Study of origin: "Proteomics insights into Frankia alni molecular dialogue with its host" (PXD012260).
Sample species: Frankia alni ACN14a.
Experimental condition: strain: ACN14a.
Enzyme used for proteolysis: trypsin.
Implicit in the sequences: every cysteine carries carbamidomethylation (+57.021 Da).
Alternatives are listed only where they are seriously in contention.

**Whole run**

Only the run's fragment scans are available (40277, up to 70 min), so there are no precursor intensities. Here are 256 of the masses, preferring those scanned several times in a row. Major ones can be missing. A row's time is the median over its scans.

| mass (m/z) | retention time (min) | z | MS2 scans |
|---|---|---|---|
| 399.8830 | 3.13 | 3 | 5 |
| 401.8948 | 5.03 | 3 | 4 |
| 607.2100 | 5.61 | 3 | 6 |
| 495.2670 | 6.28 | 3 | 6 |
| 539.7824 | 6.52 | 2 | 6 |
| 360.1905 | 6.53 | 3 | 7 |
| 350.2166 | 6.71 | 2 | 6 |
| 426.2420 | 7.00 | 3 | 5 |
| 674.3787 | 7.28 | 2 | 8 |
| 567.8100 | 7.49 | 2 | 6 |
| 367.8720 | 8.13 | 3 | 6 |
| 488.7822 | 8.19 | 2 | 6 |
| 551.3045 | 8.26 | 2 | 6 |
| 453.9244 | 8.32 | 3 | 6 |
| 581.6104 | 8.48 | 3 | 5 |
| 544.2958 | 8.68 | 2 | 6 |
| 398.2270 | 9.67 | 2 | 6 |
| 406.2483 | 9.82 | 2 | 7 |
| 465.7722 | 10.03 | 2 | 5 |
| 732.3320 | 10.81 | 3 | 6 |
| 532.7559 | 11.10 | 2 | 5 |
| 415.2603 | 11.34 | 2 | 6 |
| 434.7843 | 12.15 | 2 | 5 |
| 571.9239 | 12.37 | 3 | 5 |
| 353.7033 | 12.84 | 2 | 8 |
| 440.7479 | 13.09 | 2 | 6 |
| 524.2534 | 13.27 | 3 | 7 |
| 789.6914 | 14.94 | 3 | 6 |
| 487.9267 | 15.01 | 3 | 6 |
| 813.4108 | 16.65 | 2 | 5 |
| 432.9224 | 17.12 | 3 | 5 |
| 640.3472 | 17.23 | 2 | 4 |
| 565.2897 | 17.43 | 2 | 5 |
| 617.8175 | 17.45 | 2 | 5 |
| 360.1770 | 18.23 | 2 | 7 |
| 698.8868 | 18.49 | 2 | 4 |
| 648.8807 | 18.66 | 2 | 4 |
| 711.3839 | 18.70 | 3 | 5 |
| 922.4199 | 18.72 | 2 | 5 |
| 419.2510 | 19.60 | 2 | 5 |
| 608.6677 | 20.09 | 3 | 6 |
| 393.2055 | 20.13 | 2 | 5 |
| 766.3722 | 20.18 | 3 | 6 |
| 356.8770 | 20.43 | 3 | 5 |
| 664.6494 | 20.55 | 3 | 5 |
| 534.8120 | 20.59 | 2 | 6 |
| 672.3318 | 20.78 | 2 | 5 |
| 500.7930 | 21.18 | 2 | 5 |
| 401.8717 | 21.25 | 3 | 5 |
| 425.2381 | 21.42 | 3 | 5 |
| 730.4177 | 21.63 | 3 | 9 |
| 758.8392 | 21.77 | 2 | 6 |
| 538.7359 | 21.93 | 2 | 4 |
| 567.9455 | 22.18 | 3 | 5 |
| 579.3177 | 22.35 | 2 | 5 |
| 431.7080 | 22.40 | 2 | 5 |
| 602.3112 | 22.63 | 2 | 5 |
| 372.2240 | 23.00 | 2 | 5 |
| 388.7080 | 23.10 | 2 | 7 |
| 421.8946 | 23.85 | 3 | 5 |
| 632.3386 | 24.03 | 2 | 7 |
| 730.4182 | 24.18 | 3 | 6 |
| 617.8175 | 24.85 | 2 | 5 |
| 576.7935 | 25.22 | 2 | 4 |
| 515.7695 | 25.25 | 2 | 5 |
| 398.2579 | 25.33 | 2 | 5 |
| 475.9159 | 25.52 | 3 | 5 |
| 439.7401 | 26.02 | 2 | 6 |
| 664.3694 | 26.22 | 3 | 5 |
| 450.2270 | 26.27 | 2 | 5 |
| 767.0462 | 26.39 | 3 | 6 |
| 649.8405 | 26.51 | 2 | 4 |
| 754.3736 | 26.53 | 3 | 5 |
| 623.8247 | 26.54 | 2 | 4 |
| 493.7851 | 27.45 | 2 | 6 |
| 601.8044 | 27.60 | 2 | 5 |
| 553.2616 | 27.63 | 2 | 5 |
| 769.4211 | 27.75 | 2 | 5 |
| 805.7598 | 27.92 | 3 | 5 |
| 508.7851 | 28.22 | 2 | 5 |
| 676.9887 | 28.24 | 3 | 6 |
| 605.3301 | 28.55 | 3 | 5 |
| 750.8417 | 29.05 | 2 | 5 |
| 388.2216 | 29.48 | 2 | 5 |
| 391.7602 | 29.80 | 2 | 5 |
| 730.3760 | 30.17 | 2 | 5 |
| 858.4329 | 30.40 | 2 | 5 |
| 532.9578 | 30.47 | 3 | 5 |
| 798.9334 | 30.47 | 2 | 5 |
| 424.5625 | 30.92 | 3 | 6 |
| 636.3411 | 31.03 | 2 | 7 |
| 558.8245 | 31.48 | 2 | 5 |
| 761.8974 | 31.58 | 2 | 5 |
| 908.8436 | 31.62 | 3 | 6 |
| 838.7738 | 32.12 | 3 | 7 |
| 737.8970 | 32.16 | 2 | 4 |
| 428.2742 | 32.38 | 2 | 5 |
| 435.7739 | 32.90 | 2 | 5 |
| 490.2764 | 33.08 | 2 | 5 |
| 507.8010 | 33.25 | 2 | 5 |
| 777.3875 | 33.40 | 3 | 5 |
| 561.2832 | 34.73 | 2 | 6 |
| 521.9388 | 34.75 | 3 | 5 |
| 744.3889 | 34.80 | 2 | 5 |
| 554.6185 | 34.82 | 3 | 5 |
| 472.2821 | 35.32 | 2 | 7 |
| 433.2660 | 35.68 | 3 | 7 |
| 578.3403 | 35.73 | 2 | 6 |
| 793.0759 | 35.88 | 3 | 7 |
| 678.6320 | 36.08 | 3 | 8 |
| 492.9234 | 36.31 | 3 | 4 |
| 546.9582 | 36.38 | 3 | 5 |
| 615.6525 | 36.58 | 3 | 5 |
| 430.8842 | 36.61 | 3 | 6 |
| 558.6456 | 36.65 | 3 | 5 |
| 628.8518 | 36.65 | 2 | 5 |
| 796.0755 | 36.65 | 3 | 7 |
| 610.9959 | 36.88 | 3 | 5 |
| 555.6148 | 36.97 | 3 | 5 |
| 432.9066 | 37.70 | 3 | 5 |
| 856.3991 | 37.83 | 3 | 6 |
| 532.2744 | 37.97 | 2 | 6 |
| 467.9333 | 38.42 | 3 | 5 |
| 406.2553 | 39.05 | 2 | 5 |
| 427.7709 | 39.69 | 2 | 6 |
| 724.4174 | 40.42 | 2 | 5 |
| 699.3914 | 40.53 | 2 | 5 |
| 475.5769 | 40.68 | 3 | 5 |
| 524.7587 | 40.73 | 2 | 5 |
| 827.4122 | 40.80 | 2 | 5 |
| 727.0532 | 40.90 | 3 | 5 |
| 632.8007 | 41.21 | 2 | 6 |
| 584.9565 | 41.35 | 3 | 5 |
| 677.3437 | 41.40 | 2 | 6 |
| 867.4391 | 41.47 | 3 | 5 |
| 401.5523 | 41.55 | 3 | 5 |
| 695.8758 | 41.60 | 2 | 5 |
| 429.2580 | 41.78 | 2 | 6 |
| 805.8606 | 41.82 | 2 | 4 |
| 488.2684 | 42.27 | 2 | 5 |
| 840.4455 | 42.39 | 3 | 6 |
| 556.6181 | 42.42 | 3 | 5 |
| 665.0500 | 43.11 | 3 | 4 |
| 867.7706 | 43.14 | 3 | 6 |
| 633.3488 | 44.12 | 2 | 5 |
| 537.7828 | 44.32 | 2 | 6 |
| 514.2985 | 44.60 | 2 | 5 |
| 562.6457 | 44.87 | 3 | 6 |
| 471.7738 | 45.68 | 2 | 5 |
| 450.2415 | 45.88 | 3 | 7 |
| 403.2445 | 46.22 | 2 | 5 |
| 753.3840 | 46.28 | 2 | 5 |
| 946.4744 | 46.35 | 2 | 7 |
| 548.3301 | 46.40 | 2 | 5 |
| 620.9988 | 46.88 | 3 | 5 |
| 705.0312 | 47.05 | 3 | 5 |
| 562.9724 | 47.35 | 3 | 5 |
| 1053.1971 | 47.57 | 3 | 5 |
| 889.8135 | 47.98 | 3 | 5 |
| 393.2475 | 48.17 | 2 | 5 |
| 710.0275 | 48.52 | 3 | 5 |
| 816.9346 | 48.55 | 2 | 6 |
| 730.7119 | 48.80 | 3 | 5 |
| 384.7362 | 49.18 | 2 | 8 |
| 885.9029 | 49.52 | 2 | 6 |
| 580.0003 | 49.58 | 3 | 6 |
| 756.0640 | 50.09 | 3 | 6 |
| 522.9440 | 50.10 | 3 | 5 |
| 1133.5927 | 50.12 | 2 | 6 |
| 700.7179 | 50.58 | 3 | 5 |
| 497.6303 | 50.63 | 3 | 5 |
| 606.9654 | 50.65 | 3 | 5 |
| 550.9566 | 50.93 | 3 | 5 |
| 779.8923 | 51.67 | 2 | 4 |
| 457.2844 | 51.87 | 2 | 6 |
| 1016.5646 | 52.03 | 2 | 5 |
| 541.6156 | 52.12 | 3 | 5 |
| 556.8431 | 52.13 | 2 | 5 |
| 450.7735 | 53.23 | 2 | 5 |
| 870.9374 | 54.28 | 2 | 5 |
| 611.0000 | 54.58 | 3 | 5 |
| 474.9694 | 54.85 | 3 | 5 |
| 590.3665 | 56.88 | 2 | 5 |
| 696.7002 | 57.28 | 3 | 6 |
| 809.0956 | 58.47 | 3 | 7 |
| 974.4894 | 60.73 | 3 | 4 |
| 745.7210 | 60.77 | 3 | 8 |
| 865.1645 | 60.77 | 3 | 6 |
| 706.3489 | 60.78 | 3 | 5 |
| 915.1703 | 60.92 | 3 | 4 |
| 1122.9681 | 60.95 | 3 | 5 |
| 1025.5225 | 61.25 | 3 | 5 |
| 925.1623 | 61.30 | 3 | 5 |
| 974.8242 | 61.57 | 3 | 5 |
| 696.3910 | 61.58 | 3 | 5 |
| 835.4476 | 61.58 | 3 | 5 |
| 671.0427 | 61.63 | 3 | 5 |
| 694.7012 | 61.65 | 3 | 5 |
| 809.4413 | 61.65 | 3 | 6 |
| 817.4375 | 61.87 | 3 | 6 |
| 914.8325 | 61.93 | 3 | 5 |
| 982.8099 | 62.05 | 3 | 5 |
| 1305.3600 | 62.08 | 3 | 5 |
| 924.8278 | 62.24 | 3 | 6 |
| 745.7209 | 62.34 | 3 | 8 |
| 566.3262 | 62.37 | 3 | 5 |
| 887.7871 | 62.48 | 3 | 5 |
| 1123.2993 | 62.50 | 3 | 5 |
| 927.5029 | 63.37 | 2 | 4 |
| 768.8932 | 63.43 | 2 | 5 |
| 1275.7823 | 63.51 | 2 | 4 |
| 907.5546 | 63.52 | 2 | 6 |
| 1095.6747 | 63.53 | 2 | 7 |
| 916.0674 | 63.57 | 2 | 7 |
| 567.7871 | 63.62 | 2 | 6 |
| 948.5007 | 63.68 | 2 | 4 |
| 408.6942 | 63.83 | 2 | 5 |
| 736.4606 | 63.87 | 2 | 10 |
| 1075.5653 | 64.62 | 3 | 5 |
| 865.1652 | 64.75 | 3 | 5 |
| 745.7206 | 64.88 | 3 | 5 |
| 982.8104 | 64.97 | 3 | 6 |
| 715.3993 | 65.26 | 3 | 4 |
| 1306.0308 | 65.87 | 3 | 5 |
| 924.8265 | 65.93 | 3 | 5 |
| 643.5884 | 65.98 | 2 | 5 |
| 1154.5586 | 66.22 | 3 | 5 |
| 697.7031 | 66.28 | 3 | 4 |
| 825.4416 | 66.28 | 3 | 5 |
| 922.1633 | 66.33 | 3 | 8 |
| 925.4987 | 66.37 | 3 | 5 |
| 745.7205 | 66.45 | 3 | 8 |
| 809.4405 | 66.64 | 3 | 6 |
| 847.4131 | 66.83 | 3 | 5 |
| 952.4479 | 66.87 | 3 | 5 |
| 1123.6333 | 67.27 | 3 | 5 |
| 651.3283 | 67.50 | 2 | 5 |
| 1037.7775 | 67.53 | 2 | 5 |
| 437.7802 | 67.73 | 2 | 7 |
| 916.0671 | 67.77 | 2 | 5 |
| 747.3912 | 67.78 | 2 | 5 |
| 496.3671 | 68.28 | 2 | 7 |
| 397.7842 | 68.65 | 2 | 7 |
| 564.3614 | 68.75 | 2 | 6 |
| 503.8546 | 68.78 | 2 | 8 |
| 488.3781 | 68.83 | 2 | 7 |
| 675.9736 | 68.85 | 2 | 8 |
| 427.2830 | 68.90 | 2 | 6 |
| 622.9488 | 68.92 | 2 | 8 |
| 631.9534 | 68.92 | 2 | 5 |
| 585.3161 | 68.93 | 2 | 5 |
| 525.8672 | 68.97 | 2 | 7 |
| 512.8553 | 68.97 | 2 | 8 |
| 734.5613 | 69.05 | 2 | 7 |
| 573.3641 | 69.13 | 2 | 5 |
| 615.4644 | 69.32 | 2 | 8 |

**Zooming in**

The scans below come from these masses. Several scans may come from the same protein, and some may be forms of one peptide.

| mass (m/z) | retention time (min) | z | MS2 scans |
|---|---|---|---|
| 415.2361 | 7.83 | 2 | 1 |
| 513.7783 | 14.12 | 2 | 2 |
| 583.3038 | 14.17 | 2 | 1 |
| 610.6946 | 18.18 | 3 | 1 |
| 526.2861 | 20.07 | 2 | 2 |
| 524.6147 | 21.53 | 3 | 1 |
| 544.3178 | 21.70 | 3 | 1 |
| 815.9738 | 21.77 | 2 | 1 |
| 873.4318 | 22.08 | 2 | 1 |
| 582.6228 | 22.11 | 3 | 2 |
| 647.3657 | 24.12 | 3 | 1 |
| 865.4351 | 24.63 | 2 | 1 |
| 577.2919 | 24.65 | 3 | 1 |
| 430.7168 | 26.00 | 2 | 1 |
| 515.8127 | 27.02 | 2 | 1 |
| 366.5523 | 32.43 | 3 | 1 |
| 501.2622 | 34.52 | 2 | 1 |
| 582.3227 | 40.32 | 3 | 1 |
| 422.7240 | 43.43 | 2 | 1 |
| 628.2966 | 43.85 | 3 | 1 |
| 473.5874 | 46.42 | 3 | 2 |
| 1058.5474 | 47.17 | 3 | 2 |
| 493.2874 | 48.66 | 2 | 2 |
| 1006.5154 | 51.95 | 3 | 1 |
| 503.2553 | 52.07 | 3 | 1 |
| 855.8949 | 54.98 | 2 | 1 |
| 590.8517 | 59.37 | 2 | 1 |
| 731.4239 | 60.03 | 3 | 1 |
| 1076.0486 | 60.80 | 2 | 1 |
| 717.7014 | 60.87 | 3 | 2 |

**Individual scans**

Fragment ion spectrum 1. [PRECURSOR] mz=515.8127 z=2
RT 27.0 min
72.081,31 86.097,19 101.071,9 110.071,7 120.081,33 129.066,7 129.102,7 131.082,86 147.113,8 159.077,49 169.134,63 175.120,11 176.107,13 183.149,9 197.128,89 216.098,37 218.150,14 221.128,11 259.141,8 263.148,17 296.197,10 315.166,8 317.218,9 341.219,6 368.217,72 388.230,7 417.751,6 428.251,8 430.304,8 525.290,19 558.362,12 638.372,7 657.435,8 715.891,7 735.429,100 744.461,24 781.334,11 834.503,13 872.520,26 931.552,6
Assignments:
- imm. V, 72.081
- imm. L/I, 86.097
- imm. H, 110.071
- a2, 169.134
- y1, 175.120
- b2, 197.128
- y4²⁺, 263.148
- b3, 296.197
- y6²⁺, 368.217
- y3, 388.230
- y7²⁺, 417.751
- y4, 525.290
- y5, 638.372
- y6, 735.429
- y7, 834.503
- y8, 931.552
First choice: VPVPIHVNR
Conf.: near certain, 99%
Protein: Metallo-beta-lactamase domain-containing protein (FRAAL1967, Q0RPB6)
Likely interfering peptide: SAGASVQLVAK/2 at m/z 515.80, with y1 147.113, b2 159.077, b3 216.098, y2 218.150, y3 317.218, y4 430.304, y5 558.362, y7 744.461, y9 872.520

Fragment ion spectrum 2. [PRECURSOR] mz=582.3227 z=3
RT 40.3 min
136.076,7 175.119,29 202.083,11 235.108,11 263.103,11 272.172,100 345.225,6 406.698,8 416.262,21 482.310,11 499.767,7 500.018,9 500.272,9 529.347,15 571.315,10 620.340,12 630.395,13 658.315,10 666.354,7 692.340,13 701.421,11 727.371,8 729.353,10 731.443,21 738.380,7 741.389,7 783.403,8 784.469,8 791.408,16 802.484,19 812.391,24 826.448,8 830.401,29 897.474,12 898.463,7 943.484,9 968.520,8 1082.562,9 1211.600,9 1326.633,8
Assignments:
- y1, 175.119
- y3, 345.225
- b8-H2O²⁺, 406.698
- y4, 416.262
- y5, 529.347
- y6, 630.395
- b6, 658.315
- b7, 729.353
- y7, 731.443
- y8-H2O, 784.469
- y8, 802.484
- b8-H2O, 812.391
- b8, 830.401
- b9, 943.484
First choice: AVRTDDATIATTLAVAR
Conf.: near certain, 99%
Protein: Fatty acid oxidation complex alpha-subunit (FRAAL2096, Q0RNZ0)

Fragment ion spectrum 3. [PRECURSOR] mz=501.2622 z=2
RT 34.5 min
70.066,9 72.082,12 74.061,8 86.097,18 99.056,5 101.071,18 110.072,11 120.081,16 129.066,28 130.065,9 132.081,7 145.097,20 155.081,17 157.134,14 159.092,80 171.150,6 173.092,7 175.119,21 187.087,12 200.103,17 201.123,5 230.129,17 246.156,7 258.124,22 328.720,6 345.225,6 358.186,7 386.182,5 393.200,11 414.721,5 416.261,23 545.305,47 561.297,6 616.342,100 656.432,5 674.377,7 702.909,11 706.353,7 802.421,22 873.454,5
Assignments:
- imm. V, 72.082
- a2, 101.071
- b2, 129.066
- imm. W, 159.092
- y1, 175.119
- b3, 200.103
- internal-AW-CO, 230.129
- y2, 246.156
- internal-AW, 258.124
- y3, 345.225
- a4, 358.186
- b4, 386.182
- y7-NH3²⁺, 393.200
- y4, 416.261
- y5, 545.305
- y6, 616.342
- y7, 802.421
- y8, 873.454
First choice: GAAWAEAVAR
Conf.: near certain, 99%
Protein: Fatty acid oxidation complex alpha-subunit (FRAAL2096, Q0RNZ0)

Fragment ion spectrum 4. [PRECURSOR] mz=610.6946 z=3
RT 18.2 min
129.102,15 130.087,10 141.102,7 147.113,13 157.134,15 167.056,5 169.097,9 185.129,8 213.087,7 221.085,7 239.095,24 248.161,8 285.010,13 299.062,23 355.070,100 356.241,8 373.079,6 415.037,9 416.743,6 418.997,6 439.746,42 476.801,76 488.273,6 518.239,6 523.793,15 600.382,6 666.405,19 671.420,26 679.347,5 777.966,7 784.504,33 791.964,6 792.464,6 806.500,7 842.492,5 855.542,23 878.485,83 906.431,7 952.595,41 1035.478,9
Assignments:
- y1-H2O, 129.102
- y1-NH3, 130.087
- internal-PA-CO, 141.102
- y1, 147.113
- internal-AL-CO, 157.134
- internal-PA, 169.097
- internal-AL, 185.129
- internal-PD, 213.087
- y2, 248.161
- b3, 356.241
- b9²⁺, 439.746
- y9²⁺, 476.801
- b10²⁺, 488.273
- b11²⁺, 523.793
- y5, 600.382
- b7, 666.405
- y6, 671.420
- y7, 784.504
- b16²⁺, 791.964
- b16²⁺ iso1, 792.464
- b17²⁺, 842.492
- y8, 855.542
- b9, 878.485
- y9, 952.595
First choice: AKRPVGGPDPALARPVTK
Conf.: near certain, 99%
Protein: Fatty acid oxidation complex alpha-subunit (FRAAL2096, Q0RNZ0)

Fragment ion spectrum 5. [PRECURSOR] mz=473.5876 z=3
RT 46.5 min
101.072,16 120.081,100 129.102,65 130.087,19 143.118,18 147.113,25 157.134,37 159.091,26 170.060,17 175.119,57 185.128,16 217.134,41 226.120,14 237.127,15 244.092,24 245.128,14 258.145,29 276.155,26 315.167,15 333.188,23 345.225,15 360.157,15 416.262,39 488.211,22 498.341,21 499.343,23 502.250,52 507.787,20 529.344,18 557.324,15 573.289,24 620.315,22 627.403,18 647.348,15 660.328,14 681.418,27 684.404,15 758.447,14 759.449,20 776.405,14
Against scan 2, this peptide measures about 326.21 Da lighter. Shared peaks include scan 2's y1, y3, y4 and y5.
Assignments:
- y1, 175.119
- y3, 345.225
- y4, 416.262
- y5, 529.344
First choice: TDDATIATTLAVAR
Conf.: very likely, 90%
Protein: Fatty acid oxidation complex alpha-subunit (FRAAL2096, Q0RNZ0)

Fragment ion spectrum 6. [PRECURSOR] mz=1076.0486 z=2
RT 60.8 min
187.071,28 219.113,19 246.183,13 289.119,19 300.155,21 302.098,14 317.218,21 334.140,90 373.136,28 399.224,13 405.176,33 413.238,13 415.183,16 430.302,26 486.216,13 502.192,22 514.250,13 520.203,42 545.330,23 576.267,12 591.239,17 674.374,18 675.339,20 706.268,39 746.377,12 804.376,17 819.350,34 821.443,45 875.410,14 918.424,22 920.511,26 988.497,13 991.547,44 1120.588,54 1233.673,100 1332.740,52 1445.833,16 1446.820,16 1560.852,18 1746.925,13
Assignments:
- b2, 187.071
- internal-AF, 219.113
- y2, 246.183
- internal-ADL, 300.155
- internal-DAD, 302.098
- y3, 317.218
- b3, 334.140
- internal-ADAD, 373.136
- internal-ADLV, 399.224
- b4, 405.176
- internal-VIEA, 413.238
- internal-DADL, 415.183
- y4, 430.302
- b5-H2O, 502.192
- b5, 520.203
- y5, 545.330
- b6, 591.239
- y6, 674.374
- b7, 706.268
- b8, 819.350
- y7, 821.443
- b9, 918.424
- y8, 920.511
- y9, 991.547
- y10, 1120.588
- y11, 1233.673
- y12, 1332.740
- y13, 1445.833
- y14, 1560.852
- y16, 1746.925
First choice: DAFADADLVIEAVFEDLAVK
Conf.: near certain, 99%
Protein: Fatty acid oxidation complex alpha-subunit (FRAAL2096, Q0RNZ0)

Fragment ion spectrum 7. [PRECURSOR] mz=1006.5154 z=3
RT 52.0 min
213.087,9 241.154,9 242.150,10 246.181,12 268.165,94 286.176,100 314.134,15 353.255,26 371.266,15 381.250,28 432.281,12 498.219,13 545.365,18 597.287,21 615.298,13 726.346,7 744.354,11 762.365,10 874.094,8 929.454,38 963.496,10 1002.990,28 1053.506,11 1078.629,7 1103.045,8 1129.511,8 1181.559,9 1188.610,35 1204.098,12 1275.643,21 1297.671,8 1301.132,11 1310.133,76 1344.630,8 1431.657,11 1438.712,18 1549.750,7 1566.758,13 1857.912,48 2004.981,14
Assignments:
- internal-PD, 213.087
- y2, 246.181
- b3-H2O, 268.165
- b3, 286.176
- internal-PDT, 314.134
- b4-H2O, 381.250
- y4, 432.281
- y5, 545.365
- internal-PDTTTV, 615.298
- y17²⁺, 929.454
- y9, 963.496
- y18²⁺, 1002.990
- y20²⁺, 1103.045
- y11, 1188.610
- y22²⁺, 1204.098
- y12, 1275.643
- y24-H2O²⁺, 1301.132
- y24²⁺, 1310.133
- y13, 1438.712
- y14-NH3, 1549.750
- y14, 1566.758
- y17, 1857.912
- y18, 2004.981
First choice: LATLPDTTTVFPGHQYSPQSSEDLSVVK
Conf.: very likely, 90%
Protein: Metallo-beta-lactamase domain-containing protein (FRAAL1967, Q0RPB6)

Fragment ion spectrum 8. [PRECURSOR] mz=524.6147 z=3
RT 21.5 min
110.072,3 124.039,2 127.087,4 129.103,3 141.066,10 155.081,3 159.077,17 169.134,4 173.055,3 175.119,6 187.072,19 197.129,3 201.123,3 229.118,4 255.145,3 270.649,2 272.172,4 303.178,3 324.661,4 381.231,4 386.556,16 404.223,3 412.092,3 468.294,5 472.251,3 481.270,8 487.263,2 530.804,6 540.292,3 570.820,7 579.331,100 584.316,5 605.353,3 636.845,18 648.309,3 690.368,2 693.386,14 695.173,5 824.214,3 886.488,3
Assignments:
- imm. H, 110.072
- a2, 159.077
- internal-PV-CO, 169.134
- y1, 175.119
- b2, 187.072
- internal-PV, 197.129
- internal-ID-CO, 201.123
- internal-ID, 229.118
- y2-NH3, 255.145
- y2, 272.172
- y5²⁺, 303.178
- y6²⁺, 381.231
- y4, 468.294
- y8²⁺, 481.270
- y9²⁺, 530.804
- y10-NH3²⁺, 570.820
- y10²⁺, 579.331
- y5, 605.353
- y11²⁺, 636.845
- internal-PVAERH, 690.368
- y12²⁺, 693.386
First choice: GEIDPVAERHPVPR
Conf.: near certain, 99%
Protein: Fatty acid oxidation complex alpha-subunit (FRAAL2096, Q0RNZ0)

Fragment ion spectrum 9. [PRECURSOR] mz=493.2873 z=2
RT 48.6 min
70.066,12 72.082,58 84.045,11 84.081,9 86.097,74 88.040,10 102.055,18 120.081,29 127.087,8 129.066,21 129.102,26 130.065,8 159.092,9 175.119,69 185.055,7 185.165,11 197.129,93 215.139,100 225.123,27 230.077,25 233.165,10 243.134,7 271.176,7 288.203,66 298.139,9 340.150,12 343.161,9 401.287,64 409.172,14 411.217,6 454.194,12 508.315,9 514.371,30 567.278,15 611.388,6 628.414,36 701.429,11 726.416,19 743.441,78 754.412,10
Assignments:
- imm. E-H2O, 84.045
- imm. L/I, 86.097
- imm. D, 88.040
- a1, 102.055
- y1, 175.119
- a2, 215.139
- b2-H2O, 225.123
- internal-DN, 230.077
- b2, 243.134
- y2-NH3, 271.176
- y2, 288.203
- b3-H2O, 340.150
- internal-IDN, 343.161
- y3, 401.287
- b4-H2O, 454.194
- y4, 514.371
- b5-H2O, 567.278
- y5-NH3, 611.388
- y5, 628.414
- y6-NH3, 726.416
- y6, 743.441
First choice: EIDNLLLR
Conf.: near certain, 99%
Protein: Fatty acid oxidation complex alpha-subunit (FRAAL2096, Q0RNZ0)

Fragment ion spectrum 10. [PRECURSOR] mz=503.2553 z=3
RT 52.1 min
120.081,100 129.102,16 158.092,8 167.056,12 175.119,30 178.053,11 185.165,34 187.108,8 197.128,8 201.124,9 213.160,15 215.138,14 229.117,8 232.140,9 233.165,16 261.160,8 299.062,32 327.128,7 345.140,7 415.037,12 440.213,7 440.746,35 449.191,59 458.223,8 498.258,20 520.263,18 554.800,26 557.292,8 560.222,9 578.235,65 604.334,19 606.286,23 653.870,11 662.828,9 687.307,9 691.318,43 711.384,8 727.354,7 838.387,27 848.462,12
Assignments:
- imm. F, 120.081
- y1-NH3, 158.092
- y1, 175.119
- a2, 185.165
- internal-TL-H2O, 197.128
- b2, 213.160
- internal-TL, 215.138
- y2, 232.140
- internal-LF-CO, 233.165
- internal-LF, 261.160
- internal-AGDT, 345.140
- y4, 449.191
- b6, 557.292
- y5-H2O, 560.222
- y5, 578.235
- y6, 691.318
- y7, 838.387
First choice: LVAGDTLFLEGCGR
Conf.: near certain, 99%
Protein: Metallo-beta-lactamase domain-containing protein (FRAAL1967, Q0RPB6)

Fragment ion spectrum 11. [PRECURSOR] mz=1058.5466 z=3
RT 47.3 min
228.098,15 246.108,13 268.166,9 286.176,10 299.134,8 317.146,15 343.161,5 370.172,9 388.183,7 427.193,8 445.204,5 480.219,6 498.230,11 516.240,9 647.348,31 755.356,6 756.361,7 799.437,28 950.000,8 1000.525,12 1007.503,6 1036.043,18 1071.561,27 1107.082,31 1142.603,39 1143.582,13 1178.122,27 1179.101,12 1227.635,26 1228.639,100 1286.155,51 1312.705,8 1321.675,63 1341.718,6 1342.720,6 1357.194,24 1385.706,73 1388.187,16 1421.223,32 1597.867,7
Relative to scan 7, the neutral mass is about 156.09 Da heavier. The peaks in common include that scan's b3. Shifted by that mass, divided by the ion's charge: that scan's y17²⁺ to 1007.503 (y18²⁺ here), y24²⁺ to 1388.187 (y25²⁺ here).
Assignments:
- b3-H2O, 268.166
- b3, 286.176
- y18²⁺, 1007.503
- b11-H2O, 1142.603
- y25²⁺, 1388.187
First choice: LATLPDTTTVFPGHQYSPQSSEDLSVVKR
Conf.: toss-up, 60%
Protein: Metallo-beta-lactamase domain-containing protein (FRAAL1967, Q0RPB6), if the peptide is right

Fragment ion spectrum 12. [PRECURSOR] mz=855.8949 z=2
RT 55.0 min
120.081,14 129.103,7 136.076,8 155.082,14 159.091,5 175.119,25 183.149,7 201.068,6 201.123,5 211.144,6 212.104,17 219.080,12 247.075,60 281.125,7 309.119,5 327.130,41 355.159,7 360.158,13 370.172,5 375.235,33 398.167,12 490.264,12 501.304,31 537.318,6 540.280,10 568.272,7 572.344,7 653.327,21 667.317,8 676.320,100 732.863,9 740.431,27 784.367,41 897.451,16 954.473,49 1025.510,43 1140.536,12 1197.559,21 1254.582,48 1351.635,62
Assignments:
- imm. Y, 136.076
- internal-PG, 155.082
- y1, 175.119
- internal-LP-CO, 183.149
- internal-SL, 201.123
- internal-LP, 211.144
- internal-PGG, 212.104
- a2, 219.080
- b2, 247.075
- internal-PGGD, 327.130
- b3, 360.158
- y3, 375.235
- internal-PGGDA, 398.167
- y4, 490.264
- y5, 653.327
- y13-H2O²⁺, 667.317
- y13²⁺, 676.320
- y14²⁺, 732.863
- y6, 784.367
- y7, 897.451
- y8, 954.473
- y9, 1025.510
- y10, 1140.536
- y11, 1197.559
- y12, 1254.582
- y13, 1351.635
First choice: MDLPGGDAGLMYDSLR
Conf.: near certain, 99%
Protein: Metallo-beta-lactamase domain-containing protein (FRAAL1967, Q0RPB6)

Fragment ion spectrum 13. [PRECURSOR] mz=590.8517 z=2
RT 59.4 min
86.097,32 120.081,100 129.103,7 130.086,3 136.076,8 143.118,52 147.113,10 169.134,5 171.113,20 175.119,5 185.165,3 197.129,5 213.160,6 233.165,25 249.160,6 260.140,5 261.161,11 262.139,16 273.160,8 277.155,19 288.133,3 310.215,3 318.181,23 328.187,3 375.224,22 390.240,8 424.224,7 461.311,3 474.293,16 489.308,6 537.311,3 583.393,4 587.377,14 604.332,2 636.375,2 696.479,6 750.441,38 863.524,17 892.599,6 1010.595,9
Assignments:
- imm. L/I, 86.097
- imm. F, 120.081
- y1-H2O, 129.103
- y1-NH3, 130.086
- imm. Y, 136.076
- a2, 143.118
- y1, 147.113
- b2, 171.113
- internal-LV-CO, 185.165
- internal-LV, 213.160
- internal-LF-CO, 233.165
- internal-LY-CO, 249.160
- internal-LF, 261.161
- y2, 262.139
- internal-LY, 277.155
- b3, 318.181
- internal-VLD, 328.187
- y3, 375.224
- internal-LYL, 390.240
- internal-FLY, 424.224
- y4, 474.293
- internal-LYLV, 489.308
- internal-LFLY, 537.311
- y5, 587.377
- y6, 750.441
- y7, 863.524
- y8, 1010.595
First choice: GLFLYLVLDK
Conf.: near certain, 99%
Protein: Uncharacterized protein (FRAAL5638, Q0RE41)

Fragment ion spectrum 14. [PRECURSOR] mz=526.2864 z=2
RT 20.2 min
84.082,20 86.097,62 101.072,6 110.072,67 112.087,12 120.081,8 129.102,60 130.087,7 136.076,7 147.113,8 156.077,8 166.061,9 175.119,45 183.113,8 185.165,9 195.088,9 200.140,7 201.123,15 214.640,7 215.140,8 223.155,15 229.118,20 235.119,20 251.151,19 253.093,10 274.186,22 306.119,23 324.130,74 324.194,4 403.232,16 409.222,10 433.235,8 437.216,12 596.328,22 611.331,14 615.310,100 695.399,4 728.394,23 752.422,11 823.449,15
Assignments:
- imm. L/I, 86.097
- imm. H, 110.072
- imm. R-NH3, 112.087
- y1, 175.119
- a2, 201.123
- b2, 229.118
- y5, 596.328
- y6, 695.399
- y7, 752.422
- y8, 823.449
First choice: LDAGVANVHR
Conf.: near certain, 99%
Protein: Fatty acid oxidation complex alpha-subunit (FRAAL2096, Q0RNZ0)

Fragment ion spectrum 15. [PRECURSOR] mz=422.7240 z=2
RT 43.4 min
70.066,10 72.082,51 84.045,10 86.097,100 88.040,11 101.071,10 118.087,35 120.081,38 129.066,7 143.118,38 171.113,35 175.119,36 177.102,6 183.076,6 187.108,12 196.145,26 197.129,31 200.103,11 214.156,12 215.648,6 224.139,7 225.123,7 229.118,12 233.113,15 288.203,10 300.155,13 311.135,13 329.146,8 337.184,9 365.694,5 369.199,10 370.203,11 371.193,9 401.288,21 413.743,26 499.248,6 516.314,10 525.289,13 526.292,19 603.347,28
Assignments:
- imm. V, 72.082
- imm. E-H2O, 84.045
- imm. L/I, 86.097
- imm. D, 88.040
- imm. Q, 101.071
- y1, 118.087
- a2, 143.118
- b2, 171.113
- internal-AQ, 200.103
- internal-VE, 229.118
- y2, 233.113
- b3, 300.155
- internal-EAQ-H2O, 311.135
- internal-EAQ, 329.146
- b4, 371.193
- b5, 499.248
First choice: AVEAQLDV
Conf.: near certain, 99%
Protein: Uncharacterized protein (FRAAL5638, Q0RE41)

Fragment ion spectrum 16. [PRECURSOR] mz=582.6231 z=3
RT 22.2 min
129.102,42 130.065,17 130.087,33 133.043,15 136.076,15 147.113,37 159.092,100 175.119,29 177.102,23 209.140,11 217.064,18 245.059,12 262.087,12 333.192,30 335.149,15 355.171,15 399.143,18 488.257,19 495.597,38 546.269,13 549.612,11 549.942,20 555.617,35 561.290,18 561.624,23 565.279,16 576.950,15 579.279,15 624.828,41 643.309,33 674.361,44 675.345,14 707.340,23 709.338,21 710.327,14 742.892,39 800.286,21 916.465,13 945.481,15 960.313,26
Assignments:
- y1-H2O, 129.102
- y1-NH3, 130.087
- y1, 147.113
- imm. W, 159.092
- b2-NH3, 245.059
- b2, 262.087
- y2, 333.192
- b3-CH4SO, 335.149
- b3, 399.143
- y12³⁺, 495.597
- precursor-CH4SO³⁺, 561.290
- precursor-CH4SO³⁺ iso1, 561.624
- precursor-NH3³⁺, 576.950
- b10²⁺, 579.279
- y10²⁺, 624.828
- b11²⁺, 643.309
- y11²⁺, 674.361
- b12²⁺, 707.340
- y12²⁺, 742.892
- y8, 945.481
First choice: M[+15.9949]NHVFRPTSAQQWK
Conf.: near certain, 99%
Protein: Metallo-beta-lactamase domain-containing protein (FRAAL1967, Q0RPB6)

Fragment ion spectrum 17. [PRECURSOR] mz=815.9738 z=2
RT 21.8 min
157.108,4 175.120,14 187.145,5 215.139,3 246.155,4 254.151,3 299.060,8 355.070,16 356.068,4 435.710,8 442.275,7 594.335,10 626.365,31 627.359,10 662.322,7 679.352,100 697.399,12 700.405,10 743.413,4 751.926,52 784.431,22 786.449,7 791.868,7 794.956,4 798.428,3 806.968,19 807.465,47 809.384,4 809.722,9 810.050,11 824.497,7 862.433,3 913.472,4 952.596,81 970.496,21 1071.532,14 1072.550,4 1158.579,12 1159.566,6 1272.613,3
Assignments:
- internal-PVG, 254.151
- b12²⁺, 594.335
- b7-NH3, 662.322
- b7, 679.352
- precursor-H2O²⁺, 806.968
- precursor-NH3²⁺, 807.465
- y9, 952.596
First choice: RPVGGPDPALARPVTK
Conf.: toss-up, 60%
Protein: Fatty acid oxidation complex alpha-subunit (FRAAL2096, Q0RNZ0), if the peptide is right

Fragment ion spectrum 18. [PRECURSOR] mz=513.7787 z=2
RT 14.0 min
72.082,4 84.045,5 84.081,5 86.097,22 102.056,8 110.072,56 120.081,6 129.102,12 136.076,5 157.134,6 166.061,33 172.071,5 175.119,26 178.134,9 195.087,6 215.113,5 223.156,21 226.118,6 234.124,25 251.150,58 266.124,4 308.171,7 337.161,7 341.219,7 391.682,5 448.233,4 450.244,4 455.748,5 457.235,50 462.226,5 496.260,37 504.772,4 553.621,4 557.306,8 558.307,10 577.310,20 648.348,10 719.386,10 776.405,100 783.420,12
Assignments:
- imm. L/I, 86.097
- imm. H, 110.072
- imm. Y, 136.076
- y1, 175.119
- internal-HG, 195.087
- a2, 223.156
- b2, 251.150
- internal-HGA, 266.124
- b3, 308.171
- internal-HGAA, 337.161
- b5, 450.244
- y9²⁺, 457.235
- precursor-H2O²⁺, 504.772
- y5, 577.310
- y6, 648.348
- y7, 719.386
- y8, 776.405
First choice: LHGAAPAAYR
Conf.: near certain, 99%
Protein: Fatty acid oxidation complex alpha-subunit (FRAAL2096, Q0RNZ0)

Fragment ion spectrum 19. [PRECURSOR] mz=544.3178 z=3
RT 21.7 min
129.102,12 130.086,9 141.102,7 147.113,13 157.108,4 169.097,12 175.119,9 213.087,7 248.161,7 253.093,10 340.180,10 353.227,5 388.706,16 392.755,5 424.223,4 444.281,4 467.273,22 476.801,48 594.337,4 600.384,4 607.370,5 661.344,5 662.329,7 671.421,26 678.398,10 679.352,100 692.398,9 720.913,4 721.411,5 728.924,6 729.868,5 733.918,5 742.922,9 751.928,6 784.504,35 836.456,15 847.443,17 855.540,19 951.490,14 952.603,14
Relative to scan 4, the neutral mass is about 199.13 Da lighter. Shared peaks include scan 4's y1, y2, y5, y6, y7, y8, y9 and y9²⁺. Shifted by that mass, divided by the ion's charge: scan 4's b7 to 467.273 (b5 here), b9 to 679.352 (b7 here), b9²⁺ to 340.180 (b7²⁺ here), b10²⁺ to 388.706 (b8²⁺ here), b11²⁺ to 424.223 (b9²⁺ here).
Assignments:
- y1-H2O, 129.102
- y1-NH3, 130.086
- internal-PA-CO, 141.102
- y1, 147.113
- internal-PA, 169.097
- internal-PD, 213.087
- y2, 248.161
- b7²⁺, 340.180
- b3, 353.227
- b8²⁺, 388.706
- y7²⁺, 392.755
- b9²⁺, 424.223
- y4, 444.281
- b5, 467.273
- y9²⁺, 476.801
- b12²⁺, 594.337
- y5, 600.384
- b7-H2O, 661.344
- b7-NH3, 662.329
- y6, 671.421
- b7, 679.352
- b14²⁺, 692.398
- y15-H2O²⁺, 728.924
- b15-H2O²⁺, 733.918
- b15²⁺, 742.922
- y7, 784.504
- b9, 847.443
- y8, 855.540
- y9, 952.603
First choice: RPVGGPDPALARPVTK
Conf.: near certain, 99%
Protein: Fatty acid oxidation complex alpha-subunit (FRAAL2096, Q0RNZ0)

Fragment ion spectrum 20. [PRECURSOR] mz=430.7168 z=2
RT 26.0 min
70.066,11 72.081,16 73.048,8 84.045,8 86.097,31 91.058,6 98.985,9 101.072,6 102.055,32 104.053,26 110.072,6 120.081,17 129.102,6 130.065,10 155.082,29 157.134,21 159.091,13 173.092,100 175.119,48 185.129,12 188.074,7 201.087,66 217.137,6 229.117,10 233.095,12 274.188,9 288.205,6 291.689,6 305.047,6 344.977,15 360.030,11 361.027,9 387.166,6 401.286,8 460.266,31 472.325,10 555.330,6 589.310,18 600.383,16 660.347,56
Assignments:
- imm. V, 72.081
- imm. E-H2O, 84.045
- imm. E, 102.055
- imm. W, 159.091
- a2, 173.092
- y1, 175.119
- b2, 201.087
- y2, 274.188
- internal-AEW, 387.166
- y3, 460.266
- y4, 589.310
- y5, 660.347
First choice: AEAEWVR
Conf.: near certain, 99%
Protein: Metallo-beta-lactamase domain-containing protein (FRAAL1967, Q0RPB6)

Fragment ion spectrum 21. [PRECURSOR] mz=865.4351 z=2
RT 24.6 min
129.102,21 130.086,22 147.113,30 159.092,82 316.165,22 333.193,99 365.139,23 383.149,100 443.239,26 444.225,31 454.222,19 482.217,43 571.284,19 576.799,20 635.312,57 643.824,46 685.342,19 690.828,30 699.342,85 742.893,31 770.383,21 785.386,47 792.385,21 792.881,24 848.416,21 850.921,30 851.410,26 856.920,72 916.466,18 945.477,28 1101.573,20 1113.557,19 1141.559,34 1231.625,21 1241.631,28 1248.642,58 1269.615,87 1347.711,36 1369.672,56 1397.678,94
Compared with scan 16, this peptide measures about 15.99 Da lighter. The peaks in common include that scan's y1, y2, y8 and y12²⁺. Moved by the same mass, divided by the ion's charge: that scan's b3 to 383.149, b10²⁺ to 571.284, b11²⁺ to 635.312, b12²⁺ to 699.342.
Assignments:
- y1-H2O, 129.102
- y1-NH3, 130.086
- y1, 147.113
- imm. W, 159.092
- y2-NH3, 316.165
- y2, 333.193
- b3-H2O, 365.139
- b3, 383.149
- y3-H2O, 443.239
- y3-NH3, 444.225
- a4, 454.222
- b4, 482.217
- b10²⁺, 571.284
- b11²⁺, 635.312
- b12-NH3²⁺, 690.828
- b12²⁺, 699.342
- y12²⁺, 742.893
- b6, 785.386
- b13²⁺, 792.385
- b13²⁺ iso1, 792.881
- precursor-NH3²⁺, 856.920
- y8, 945.477
- y9, 1101.573
- a10, 1113.557
- b10, 1141.559
- y10-NH3, 1231.625
- y10, 1248.642
- b11, 1269.615
- y11, 1347.711
- a12, 1369.672
- b12, 1397.678
First choice: MNHVFRPTSAQQWK
Conf.: near certain, 99%
Protein: Metallo-beta-lactamase domain-containing protein (FRAAL1967, Q0RPB6)

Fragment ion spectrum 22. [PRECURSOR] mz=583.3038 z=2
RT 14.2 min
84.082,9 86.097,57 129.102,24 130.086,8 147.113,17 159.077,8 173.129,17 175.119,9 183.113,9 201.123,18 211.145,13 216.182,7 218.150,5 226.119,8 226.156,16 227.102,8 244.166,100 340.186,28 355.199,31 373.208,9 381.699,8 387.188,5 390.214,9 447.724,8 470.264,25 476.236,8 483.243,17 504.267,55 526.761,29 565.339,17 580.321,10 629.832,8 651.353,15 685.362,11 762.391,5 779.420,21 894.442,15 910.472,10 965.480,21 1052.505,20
Assignments:
- imm. K-NH3, 84.082
- imm. L/I, 86.097
- y1-H2O, 129.102
- y1-NH3, 130.086
- y1, 147.113
- internal-SA, 159.077
- a2, 173.129
- b2-H2O, 183.113
- b2, 201.123
- a3, 244.166
- y6-NH3²⁺, 381.699
- b4, 387.188
- y6²⁺, 390.214
- y7²⁺, 447.724
- y8²⁺, 483.243
- y9²⁺, 526.761
- y4, 580.321
- y5, 651.353
- y6-NH3, 762.391
- y6, 779.420
- y7, 894.442
- y8, 965.480
- y9, 1052.505
First choice: ISADQANRYK
Conf.: near certain, 99%
Protein: Fatty acid oxidation complex alpha-subunit (FRAAL2096, Q0RNZ0)

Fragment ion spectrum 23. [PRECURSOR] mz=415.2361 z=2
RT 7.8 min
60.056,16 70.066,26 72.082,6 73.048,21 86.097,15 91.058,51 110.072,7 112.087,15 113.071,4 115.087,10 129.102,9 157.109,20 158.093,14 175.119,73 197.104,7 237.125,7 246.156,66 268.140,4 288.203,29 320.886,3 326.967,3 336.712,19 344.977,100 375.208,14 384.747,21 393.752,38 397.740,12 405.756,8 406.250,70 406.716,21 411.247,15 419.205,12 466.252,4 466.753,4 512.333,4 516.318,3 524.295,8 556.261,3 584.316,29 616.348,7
Assignments:
- imm. L/I, 86.097
- imm. R-NH3, 112.087
- y1-H2O, 157.109
- y1-NH3, 158.093
- y1, 175.119
- b2-NH3, 197.104
- y2, 246.156
- b3-NH3, 268.140
- precursor-NH3²⁺, 406.716
- b6, 584.316
- y6, 616.348
First choice: GRALADAR
Conf.: toss-up, 60%
Protein: Fatty acid oxidation complex alpha-subunit (FRAAL2096, Q0RNZ0), if the peptide is right

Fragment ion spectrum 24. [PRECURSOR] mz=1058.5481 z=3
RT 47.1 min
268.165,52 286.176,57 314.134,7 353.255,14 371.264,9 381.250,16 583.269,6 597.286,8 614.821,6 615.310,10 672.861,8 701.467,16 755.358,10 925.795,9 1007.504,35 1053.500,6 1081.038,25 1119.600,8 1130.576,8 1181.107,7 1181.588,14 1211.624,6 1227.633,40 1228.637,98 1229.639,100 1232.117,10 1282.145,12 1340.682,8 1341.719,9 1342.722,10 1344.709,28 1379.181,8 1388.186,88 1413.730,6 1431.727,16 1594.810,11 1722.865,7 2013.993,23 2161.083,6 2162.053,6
Against scan 7, this peptide measures about 156.10 Da heavier. Recurring here: that scan's b3. Shifted by that mass: that scan's y5 to 701.467 (y6 here), y9 to 1119.600 (y10 here), y11 to 1344.709 (y12 here), y13 to 1594.810 (y14 here), y14 to 1722.865 (y15 here).
Assignments:
- b3-H2O, 268.165
- b3, 286.176
- internal-PDT, 314.134
- b4-H2O, 381.250
- y12²⁺, 672.861
- y6, 701.467
- y18²⁺, 1007.504
- y19²⁺, 1081.038
- y10, 1119.600
- y20²⁺, 1130.576
- y21²⁺, 1181.107
- y11-H2O, 1229.639
- y23²⁺, 1282.145
- y12, 1344.709
- y25-H2O²⁺, 1379.181
- y25²⁺, 1388.186
- y13-H2O, 1413.730
- y14, 1594.810
- y15, 1722.865
- y18, 2013.993
- y19, 2161.083
First choice: LATLPDTTTVFPGHQYSPQSSEDLSVVKR
Conf.: very likely, 90%
Protein: Metallo-beta-lactamase domain-containing protein (FRAAL1967, Q0RPB6)

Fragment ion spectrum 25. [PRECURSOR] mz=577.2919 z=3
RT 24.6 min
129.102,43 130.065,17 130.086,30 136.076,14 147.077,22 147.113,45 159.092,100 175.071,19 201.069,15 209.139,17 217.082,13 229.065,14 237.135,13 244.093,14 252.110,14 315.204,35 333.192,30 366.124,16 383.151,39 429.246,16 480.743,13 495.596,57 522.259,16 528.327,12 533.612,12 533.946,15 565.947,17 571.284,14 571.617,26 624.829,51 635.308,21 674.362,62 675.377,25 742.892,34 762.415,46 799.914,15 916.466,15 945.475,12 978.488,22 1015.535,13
Same neutral mass as scan 21, in a different charge state and at about the same time. The peaks in common include scan 21's b3, b10²⁺, b11²⁺, y1, y2, y8 and y12²⁺.
Assignments:
- y1-H2O, 129.102
- y1-NH3, 130.086
- y1, 147.113
- imm. W, 159.092
- internal-HV-CO, 209.139
- b2-NH3, 229.065
- internal-HV, 237.135
- internal-NH, 252.110
- y2, 333.192
- b3-NH3, 366.124
- b3, 383.151
- y12³⁺, 495.596
- y13³⁺, 533.612
- y13³⁺ iso1, 533.946
- b10²⁺, 571.284
- precursor-NH3³⁺, 571.617
- y10²⁺, 624.829
- b11²⁺, 635.308
- y11²⁺, 674.362
- y12²⁺, 742.892
- y13²⁺, 799.914
- y8, 945.475
First choice: MNHVFRPTSAQQWK
Conf.: near certain, 99%
Protein: Metallo-beta-lactamase domain-containing protein (FRAAL1967, Q0RPB6)
Likely interfering peptide: SSSESFVNPAK/2 at m/z 576.78, with b2 175.071, y3 315.204, y4 429.246, y7 762.415, y9 978.488

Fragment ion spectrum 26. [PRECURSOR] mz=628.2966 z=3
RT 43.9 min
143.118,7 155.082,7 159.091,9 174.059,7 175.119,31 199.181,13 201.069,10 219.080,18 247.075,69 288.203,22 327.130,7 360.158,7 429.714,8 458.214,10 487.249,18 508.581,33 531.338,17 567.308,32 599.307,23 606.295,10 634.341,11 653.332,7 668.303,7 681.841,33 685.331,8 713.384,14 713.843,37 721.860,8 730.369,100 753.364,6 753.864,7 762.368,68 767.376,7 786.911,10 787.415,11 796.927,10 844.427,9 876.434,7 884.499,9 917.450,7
Compared with scan 12, the neutral mass is about 172.09 Da heavier. The peaks in common include that scan's b2, b3 and y1. Moved by the same mass, divided by the ion's charge: that scan's y13²⁺ to 762.368 (y14²⁺ here).
Assignments:
- internal-PG, 155.082
- y1, 175.119
- a2, 219.080
- b2, 247.075
- internal-PGGD, 327.130
- b3, 360.158
- y14³⁺, 508.581
- y4, 531.338
- y10-CH4SO²⁺, 567.308
- y10²⁺, 599.307
- y12-CH4SO²⁺, 653.332
- y13-CH4SO²⁺, 681.841
- y12²⁺, 685.331
- y13²⁺, 713.843
- y14-CH4SO²⁺, 730.369
- y14-H2O²⁺, 753.364
- y14-H2O²⁺ iso1, 753.864
- y14²⁺, 762.368
First choice: MDLPGGDAGLM[+15.9949]YDSLRR
Conf.: near certain, 99%
Protein: Metallo-beta-lactamase domain-containing protein (FRAAL1967, Q0RPB6)

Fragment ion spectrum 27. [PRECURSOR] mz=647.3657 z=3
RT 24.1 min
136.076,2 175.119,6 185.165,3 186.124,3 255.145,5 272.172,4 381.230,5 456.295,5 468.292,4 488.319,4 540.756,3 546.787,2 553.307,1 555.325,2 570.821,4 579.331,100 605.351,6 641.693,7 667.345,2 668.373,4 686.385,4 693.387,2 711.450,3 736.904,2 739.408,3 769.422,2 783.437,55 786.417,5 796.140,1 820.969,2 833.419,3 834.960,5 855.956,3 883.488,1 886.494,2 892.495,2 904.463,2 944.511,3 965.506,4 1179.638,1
Against scan 8, the neutral mass is about 368.25 Da heavier. The peaks in common include that scan's y1, y2, y4, y5, y6²⁺, y10²⁺ and y12²⁺. Moved by the same mass: that scan's b2 to 555.325 (b5 here).
Assignments:
- y1, 175.119
- a2, 185.165
- y3²⁺, 186.124
- y2-NH3, 255.145
- y2, 272.172
- y6²⁺, 381.230
- y4, 468.292
- internal-PVAER, 553.307
- b5, 555.325
- y10-NH3²⁺, 570.821
- y10²⁺, 579.331
- y5, 605.351
- precursor-NH3³⁺, 641.693
- b12²⁺, 668.373
- y12²⁺, 693.387
- b13²⁺, 736.904
- b7, 783.437
- y14²⁺, 786.417
- b15²⁺, 834.960
- y15-NH3²⁺, 855.956
- b16²⁺, 883.488
- y8-NH3, 944.511
- b11, 1179.638
First choice: VLRGEIDPVAERHPVPR
Conf.: near certain, 99%
Protein: Fatty acid oxidation complex alpha-subunit (FRAAL2096, Q0RNZ0)

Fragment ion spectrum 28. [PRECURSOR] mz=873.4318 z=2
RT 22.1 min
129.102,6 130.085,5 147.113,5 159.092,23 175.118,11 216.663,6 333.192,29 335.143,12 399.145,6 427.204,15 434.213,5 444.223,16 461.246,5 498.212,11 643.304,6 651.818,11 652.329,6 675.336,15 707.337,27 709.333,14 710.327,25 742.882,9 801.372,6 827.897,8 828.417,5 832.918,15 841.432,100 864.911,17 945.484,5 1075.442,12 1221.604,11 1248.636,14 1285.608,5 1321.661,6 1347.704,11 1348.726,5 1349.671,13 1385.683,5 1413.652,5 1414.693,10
Same neutral mass as scan 16, at another charge and at about the same time. Shared peaks include that scan's b3, b11²⁺, b12²⁺, y1, y2, y8 and y12²⁺.
Assignments:
- y1-H2O, 129.102
- y1-NH3, 130.085
- y1, 147.113
- imm. W, 159.092
- y2, 333.192
- b3-CH4SO, 335.143
- b3, 399.145
- b4-CH4SO, 434.213
- y3-NH3, 444.223
- y3, 461.246
- b4, 498.212
- b11²⁺, 643.304
- b12²⁺, 707.337
- y12²⁺, 742.882
- b6, 801.372
- precursor-CH4SO²⁺, 841.432
- precursor-NH3²⁺, 864.911
- y8, 945.484
- b11-CH4SO, 1221.604
- y10, 1248.636
- b11, 1285.608
- y11, 1347.704
- b12-CH4SO, 1349.671
- b12, 1413.652
First choice: M[+15.9949]NHVFRPTSAQQWK
Conf.: near certain, 99%
Protein: Metallo-beta-lactamase domain-containing protein (FRAAL1967, Q0RPB6)

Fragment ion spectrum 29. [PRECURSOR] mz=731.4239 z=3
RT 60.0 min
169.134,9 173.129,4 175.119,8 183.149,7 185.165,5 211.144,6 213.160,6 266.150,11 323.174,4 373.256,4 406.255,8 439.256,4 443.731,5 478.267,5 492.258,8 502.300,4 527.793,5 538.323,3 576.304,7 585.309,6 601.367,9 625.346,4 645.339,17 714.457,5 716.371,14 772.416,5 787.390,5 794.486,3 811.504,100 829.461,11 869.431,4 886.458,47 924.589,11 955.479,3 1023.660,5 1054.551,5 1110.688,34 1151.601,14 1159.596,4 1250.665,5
Assignments:
- y1, 175.119
- internal-LP-CO, 183.149
- internal-VL-CO, 185.165
- internal-LP, 211.144
- internal-VL, 213.160
- y3, 373.256
- y7²⁺, 406.255
- internal-PLVE, 439.256
- b8²⁺, 443.731
- b9²⁺, 492.258
- y4, 502.300
- internal-PLVEV, 538.323
- b11-H2O²⁺, 576.304
- b11²⁺, 585.309
- y5, 601.367
- b6, 625.346
- y6, 714.457
- b7, 772.416
- y7, 811.504
- b8-NH3, 869.431
- b8, 886.458
- y8, 924.589
- y9, 1023.660
- y10, 1110.688
- b11-H2O, 1151.601
- b12-H2O, 1250.665
First choice: VAGLHFFNPVSVLPLVEVVR
Conf.: near certain, 99%
Protein: Fatty acid oxidation complex alpha-subunit (FRAAL2096, Q0RNZ0)

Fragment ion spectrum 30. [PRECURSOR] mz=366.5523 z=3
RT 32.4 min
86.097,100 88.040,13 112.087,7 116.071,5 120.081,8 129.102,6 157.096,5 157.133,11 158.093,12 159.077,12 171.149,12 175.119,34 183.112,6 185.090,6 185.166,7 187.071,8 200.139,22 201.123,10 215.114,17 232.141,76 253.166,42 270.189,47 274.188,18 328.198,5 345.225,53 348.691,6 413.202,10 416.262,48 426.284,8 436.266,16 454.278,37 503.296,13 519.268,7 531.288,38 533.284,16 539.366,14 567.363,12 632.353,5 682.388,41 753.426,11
Assignments:
- imm. L/I, 86.097
- imm. D, 88.040
- imm. R-NH3, 112.087
- y1-NH3, 158.093
- internal-DA-CO, 159.077
- y1, 175.119
- internal-SL-H2O, 183.112
- internal-DA, 187.071
- internal-SL, 201.123
- y2-NH3, 215.114
- y2, 232.141
- b2-NH3, 253.166
- b2, 270.189
- y3-NH3, 328.198
- y3, 345.225
- internal-PSLD, 413.202
- y4, 416.262
- a4, 426.284
- b4-H2O, 436.266
- b4, 454.278
- y5, 531.288
- a5, 539.366
- b5, 567.363
- b6, 682.388
- b7, 753.426
First choice: LRPSLDALGR
Conf.: near certain, 99%
Protein: Fatty acid oxidation complex alpha-subunit (FRAAL2096, Q0RNZ0)

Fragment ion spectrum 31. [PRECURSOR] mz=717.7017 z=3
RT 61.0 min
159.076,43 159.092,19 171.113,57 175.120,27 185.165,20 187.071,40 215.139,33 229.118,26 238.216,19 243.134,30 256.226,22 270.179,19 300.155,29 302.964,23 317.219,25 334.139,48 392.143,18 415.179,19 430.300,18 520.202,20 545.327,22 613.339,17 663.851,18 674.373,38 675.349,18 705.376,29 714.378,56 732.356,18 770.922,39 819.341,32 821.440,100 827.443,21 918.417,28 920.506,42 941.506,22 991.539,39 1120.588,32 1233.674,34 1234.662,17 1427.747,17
Same neutral mass as scan 6, in a different charge state and at about the same time. Recurring here: scan 6's y4, y5, y6, y7, y8, y9, y10 and y11.
Assignments:
- a2, 159.076
- b2, 187.071
- internal-IE-CO, 215.139
- internal-DL, 229.118
- internal-IE, 243.134
- internal-ADL, 300.155
- y3, 317.219
- b3, 334.139
- internal-FED, 392.143
- internal-DADL, 415.179
- y4, 430.300
- b5, 520.202
- y5, 545.327
- y6, 674.373
- b8, 819.341
- y7, 821.440
- b9, 918.417
- y8, 920.506
- y9, 991.539
- y10, 1120.588
- y11, 1233.674
First choice: DAFADADLVIEAVFEDLAVK
Conf.: near certain, 99%
Protein: Fatty acid oxidation complex alpha-subunit (FRAAL2096, Q0RNZ0)
Likely interfering peptide: VAVETLITTGQVHVAGEVTTK/3 at m/z 718.40, with b2 171.113, b3 270.179, y7 705.376, y9 941.506, y14 1427.747

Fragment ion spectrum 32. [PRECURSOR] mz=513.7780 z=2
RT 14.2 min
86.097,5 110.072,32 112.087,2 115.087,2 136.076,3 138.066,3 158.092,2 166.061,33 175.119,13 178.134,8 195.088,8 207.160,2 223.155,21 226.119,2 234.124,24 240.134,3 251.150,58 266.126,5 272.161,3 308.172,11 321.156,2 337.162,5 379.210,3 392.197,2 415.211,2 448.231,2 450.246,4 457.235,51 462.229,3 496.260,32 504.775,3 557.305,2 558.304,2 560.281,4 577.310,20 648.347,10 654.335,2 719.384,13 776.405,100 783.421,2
The same precursor as scan 18 and at about the same time. The peaks in common include scan 18's b3, b5, y1, y5, y6, y7, y8 and y9²⁺.
Assignments:
- imm. L/I, 86.097
- imm. H, 110.072
- imm. R-NH3, 112.087
- imm. Y, 136.076
- y1-NH3, 158.092
- y1, 175.119
- internal-HG, 195.088
- a2, 223.155
- internal-AAP, 240.134
- b2, 251.150
- internal-HGA, 266.126
- b3, 308.172
- y2-NH3, 321.156
- internal-HGAA, 337.162
- b4, 379.210
- y3-NH3, 392.197
- b5, 450.246
- y9²⁺, 457.235
- precursor-H2O²⁺, 504.775
- y5-NH3, 560.281
- y5, 577.310
- y6, 648.347
- y7, 719.384
- y8, 776.405
First choice: LHGAAPAAYR
Conf.: near certain, 99%
Protein: Fatty acid oxidation complex alpha-subunit (FRAAL2096, Q0RNZ0)

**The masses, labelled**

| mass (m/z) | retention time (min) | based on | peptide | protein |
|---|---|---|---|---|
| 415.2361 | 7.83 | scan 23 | GRALADAR (uncertain) | Fatty acid oxidation complex alpha-subunit (Q0RNZ0), if the peptide is right |
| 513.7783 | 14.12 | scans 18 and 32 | LHGAAPAAYR | Fatty acid oxidation complex alpha-subunit (Q0RNZ0) |
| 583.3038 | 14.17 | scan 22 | ISADQANRYK | Fatty acid oxidation complex alpha-subunit (Q0RNZ0) |
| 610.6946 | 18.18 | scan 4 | AKRPVGGPDPALARPVTK | Fatty acid oxidation complex alpha-subunit (Q0RNZ0) |
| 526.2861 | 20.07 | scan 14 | LDAGVANVHR | Fatty acid oxidation complex alpha-subunit (Q0RNZ0) |
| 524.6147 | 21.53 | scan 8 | GEIDPVAERHPVPR | Fatty acid oxidation complex alpha-subunit (Q0RNZ0) |
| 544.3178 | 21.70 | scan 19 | RPVGGPDPALARPVTK | Fatty acid oxidation complex alpha-subunit (Q0RNZ0) |
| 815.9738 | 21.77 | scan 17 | RPVGGPDPALARPVTK (uncertain) | Fatty acid oxidation complex alpha-subunit (Q0RNZ0), if the peptide is right |
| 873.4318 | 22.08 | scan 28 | M[+15.9949]NHVFRPTSAQQWK | Metallo-beta-lactamase domain-containing protein (Q0RPB6) |
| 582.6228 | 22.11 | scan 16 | M[+15.9949]NHVFRPTSAQQWK | Metallo-beta-lactamase domain-containing protein (Q0RPB6) |
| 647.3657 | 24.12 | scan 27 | VLRGEIDPVAERHPVPR | Fatty acid oxidation complex alpha-subunit (Q0RNZ0) |
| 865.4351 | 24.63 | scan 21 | MNHVFRPTSAQQWK | Metallo-beta-lactamase domain-containing protein (Q0RPB6) |
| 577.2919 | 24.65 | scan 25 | MNHVFRPTSAQQWK | Metallo-beta-lactamase domain-containing protein (Q0RPB6) |
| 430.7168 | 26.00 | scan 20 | AEAEWVR | Metallo-beta-lactamase domain-containing protein (Q0RPB6) |
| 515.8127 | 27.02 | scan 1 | VPVPIHVNR | Metallo-beta-lactamase domain-containing protein (Q0RPB6) |
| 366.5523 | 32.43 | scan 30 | LRPSLDALGR | Fatty acid oxidation complex alpha-subunit (Q0RNZ0) |
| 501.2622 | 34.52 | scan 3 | GAAWAEAVAR | Fatty acid oxidation complex alpha-subunit (Q0RNZ0) |
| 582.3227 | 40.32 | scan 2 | AVRTDDATIATTLAVAR | Fatty acid oxidation complex alpha-subunit (Q0RNZ0) |
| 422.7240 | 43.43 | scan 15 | AVEAQLDV | Uncharacterized protein (Q0RE41) |
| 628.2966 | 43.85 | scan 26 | MDLPGGDAGLM[+15.9949]YDSLRR | Metallo-beta-lactamase domain-containing protein (Q0RPB6) |
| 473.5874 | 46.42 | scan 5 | TDDATIATTLAVAR | Fatty acid oxidation complex alpha-subunit (Q0RNZ0) |
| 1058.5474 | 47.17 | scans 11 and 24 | LATLPDTTTVFPGHQYSPQSSEDLSVVKR | Metallo-beta-lactamase domain-containing protein (Q0RPB6) |
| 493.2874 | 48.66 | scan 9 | EIDNLLLR | Fatty acid oxidation complex alpha-subunit (Q0RNZ0) |
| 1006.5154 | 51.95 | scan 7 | LATLPDTTTVFPGHQYSPQSSEDLSVVK | Metallo-beta-lactamase domain-containing protein (Q0RPB6) |
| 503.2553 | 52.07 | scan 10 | LVAGDTLFLEGCGR | Metallo-beta-lactamase domain-containing protein (Q0RPB6) |
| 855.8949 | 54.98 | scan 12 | MDLPGGDAGLMYDSLR | Metallo-beta-lactamase domain-containing protein (Q0RPB6) |
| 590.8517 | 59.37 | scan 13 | GLFLYLVLDK | Uncharacterized protein (Q0RE41) |
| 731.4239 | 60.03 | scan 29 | VAGLHFFNPVSVLPLVEVVR | Fatty acid oxidation complex alpha-subunit (Q0RNZ0) |
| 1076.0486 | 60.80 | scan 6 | DAFADADLVIEAVFEDLAVK | Fatty acid oxidation complex alpha-subunit (Q0RNZ0) |
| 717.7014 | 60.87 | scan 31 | DAFADADLVIEAVFEDLAVK | Fatty acid oxidation complex alpha-subunit (Q0RNZ0) |

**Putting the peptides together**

- Scans 1, 7, 10, 12, 16, 20, 21, 24, 25, 26 and 28: 8 peptides of Metallo-beta-lactamase domain-containing protein (FRAAL1967, Q0RPB6). These scans cover residues 96-111 and 158-231 of its 237 residues. Scan 11 may belong here too.
- Scans 2, 3, 4, 5, 6, 8, 9, 14, 18, 19, 22, 27, 29, 30, 31 and 32: 14 peptides of Fatty acid oxidation complex alpha-subunit (FRAAL2096, Q0RNZ0). These scans cover residues 101-110, 236-262, 271-280, 327-344, 379-396, 399-408, 418-437 and 476-512 of its 715 residues. Scans 17 and 23 may belong here too.
- Scans 13 and 15: 2 peptides of Uncharacterized protein (FRAAL5638, Q0RE41). These scans cover residues 82-91 and 105-112 of its 112 residues.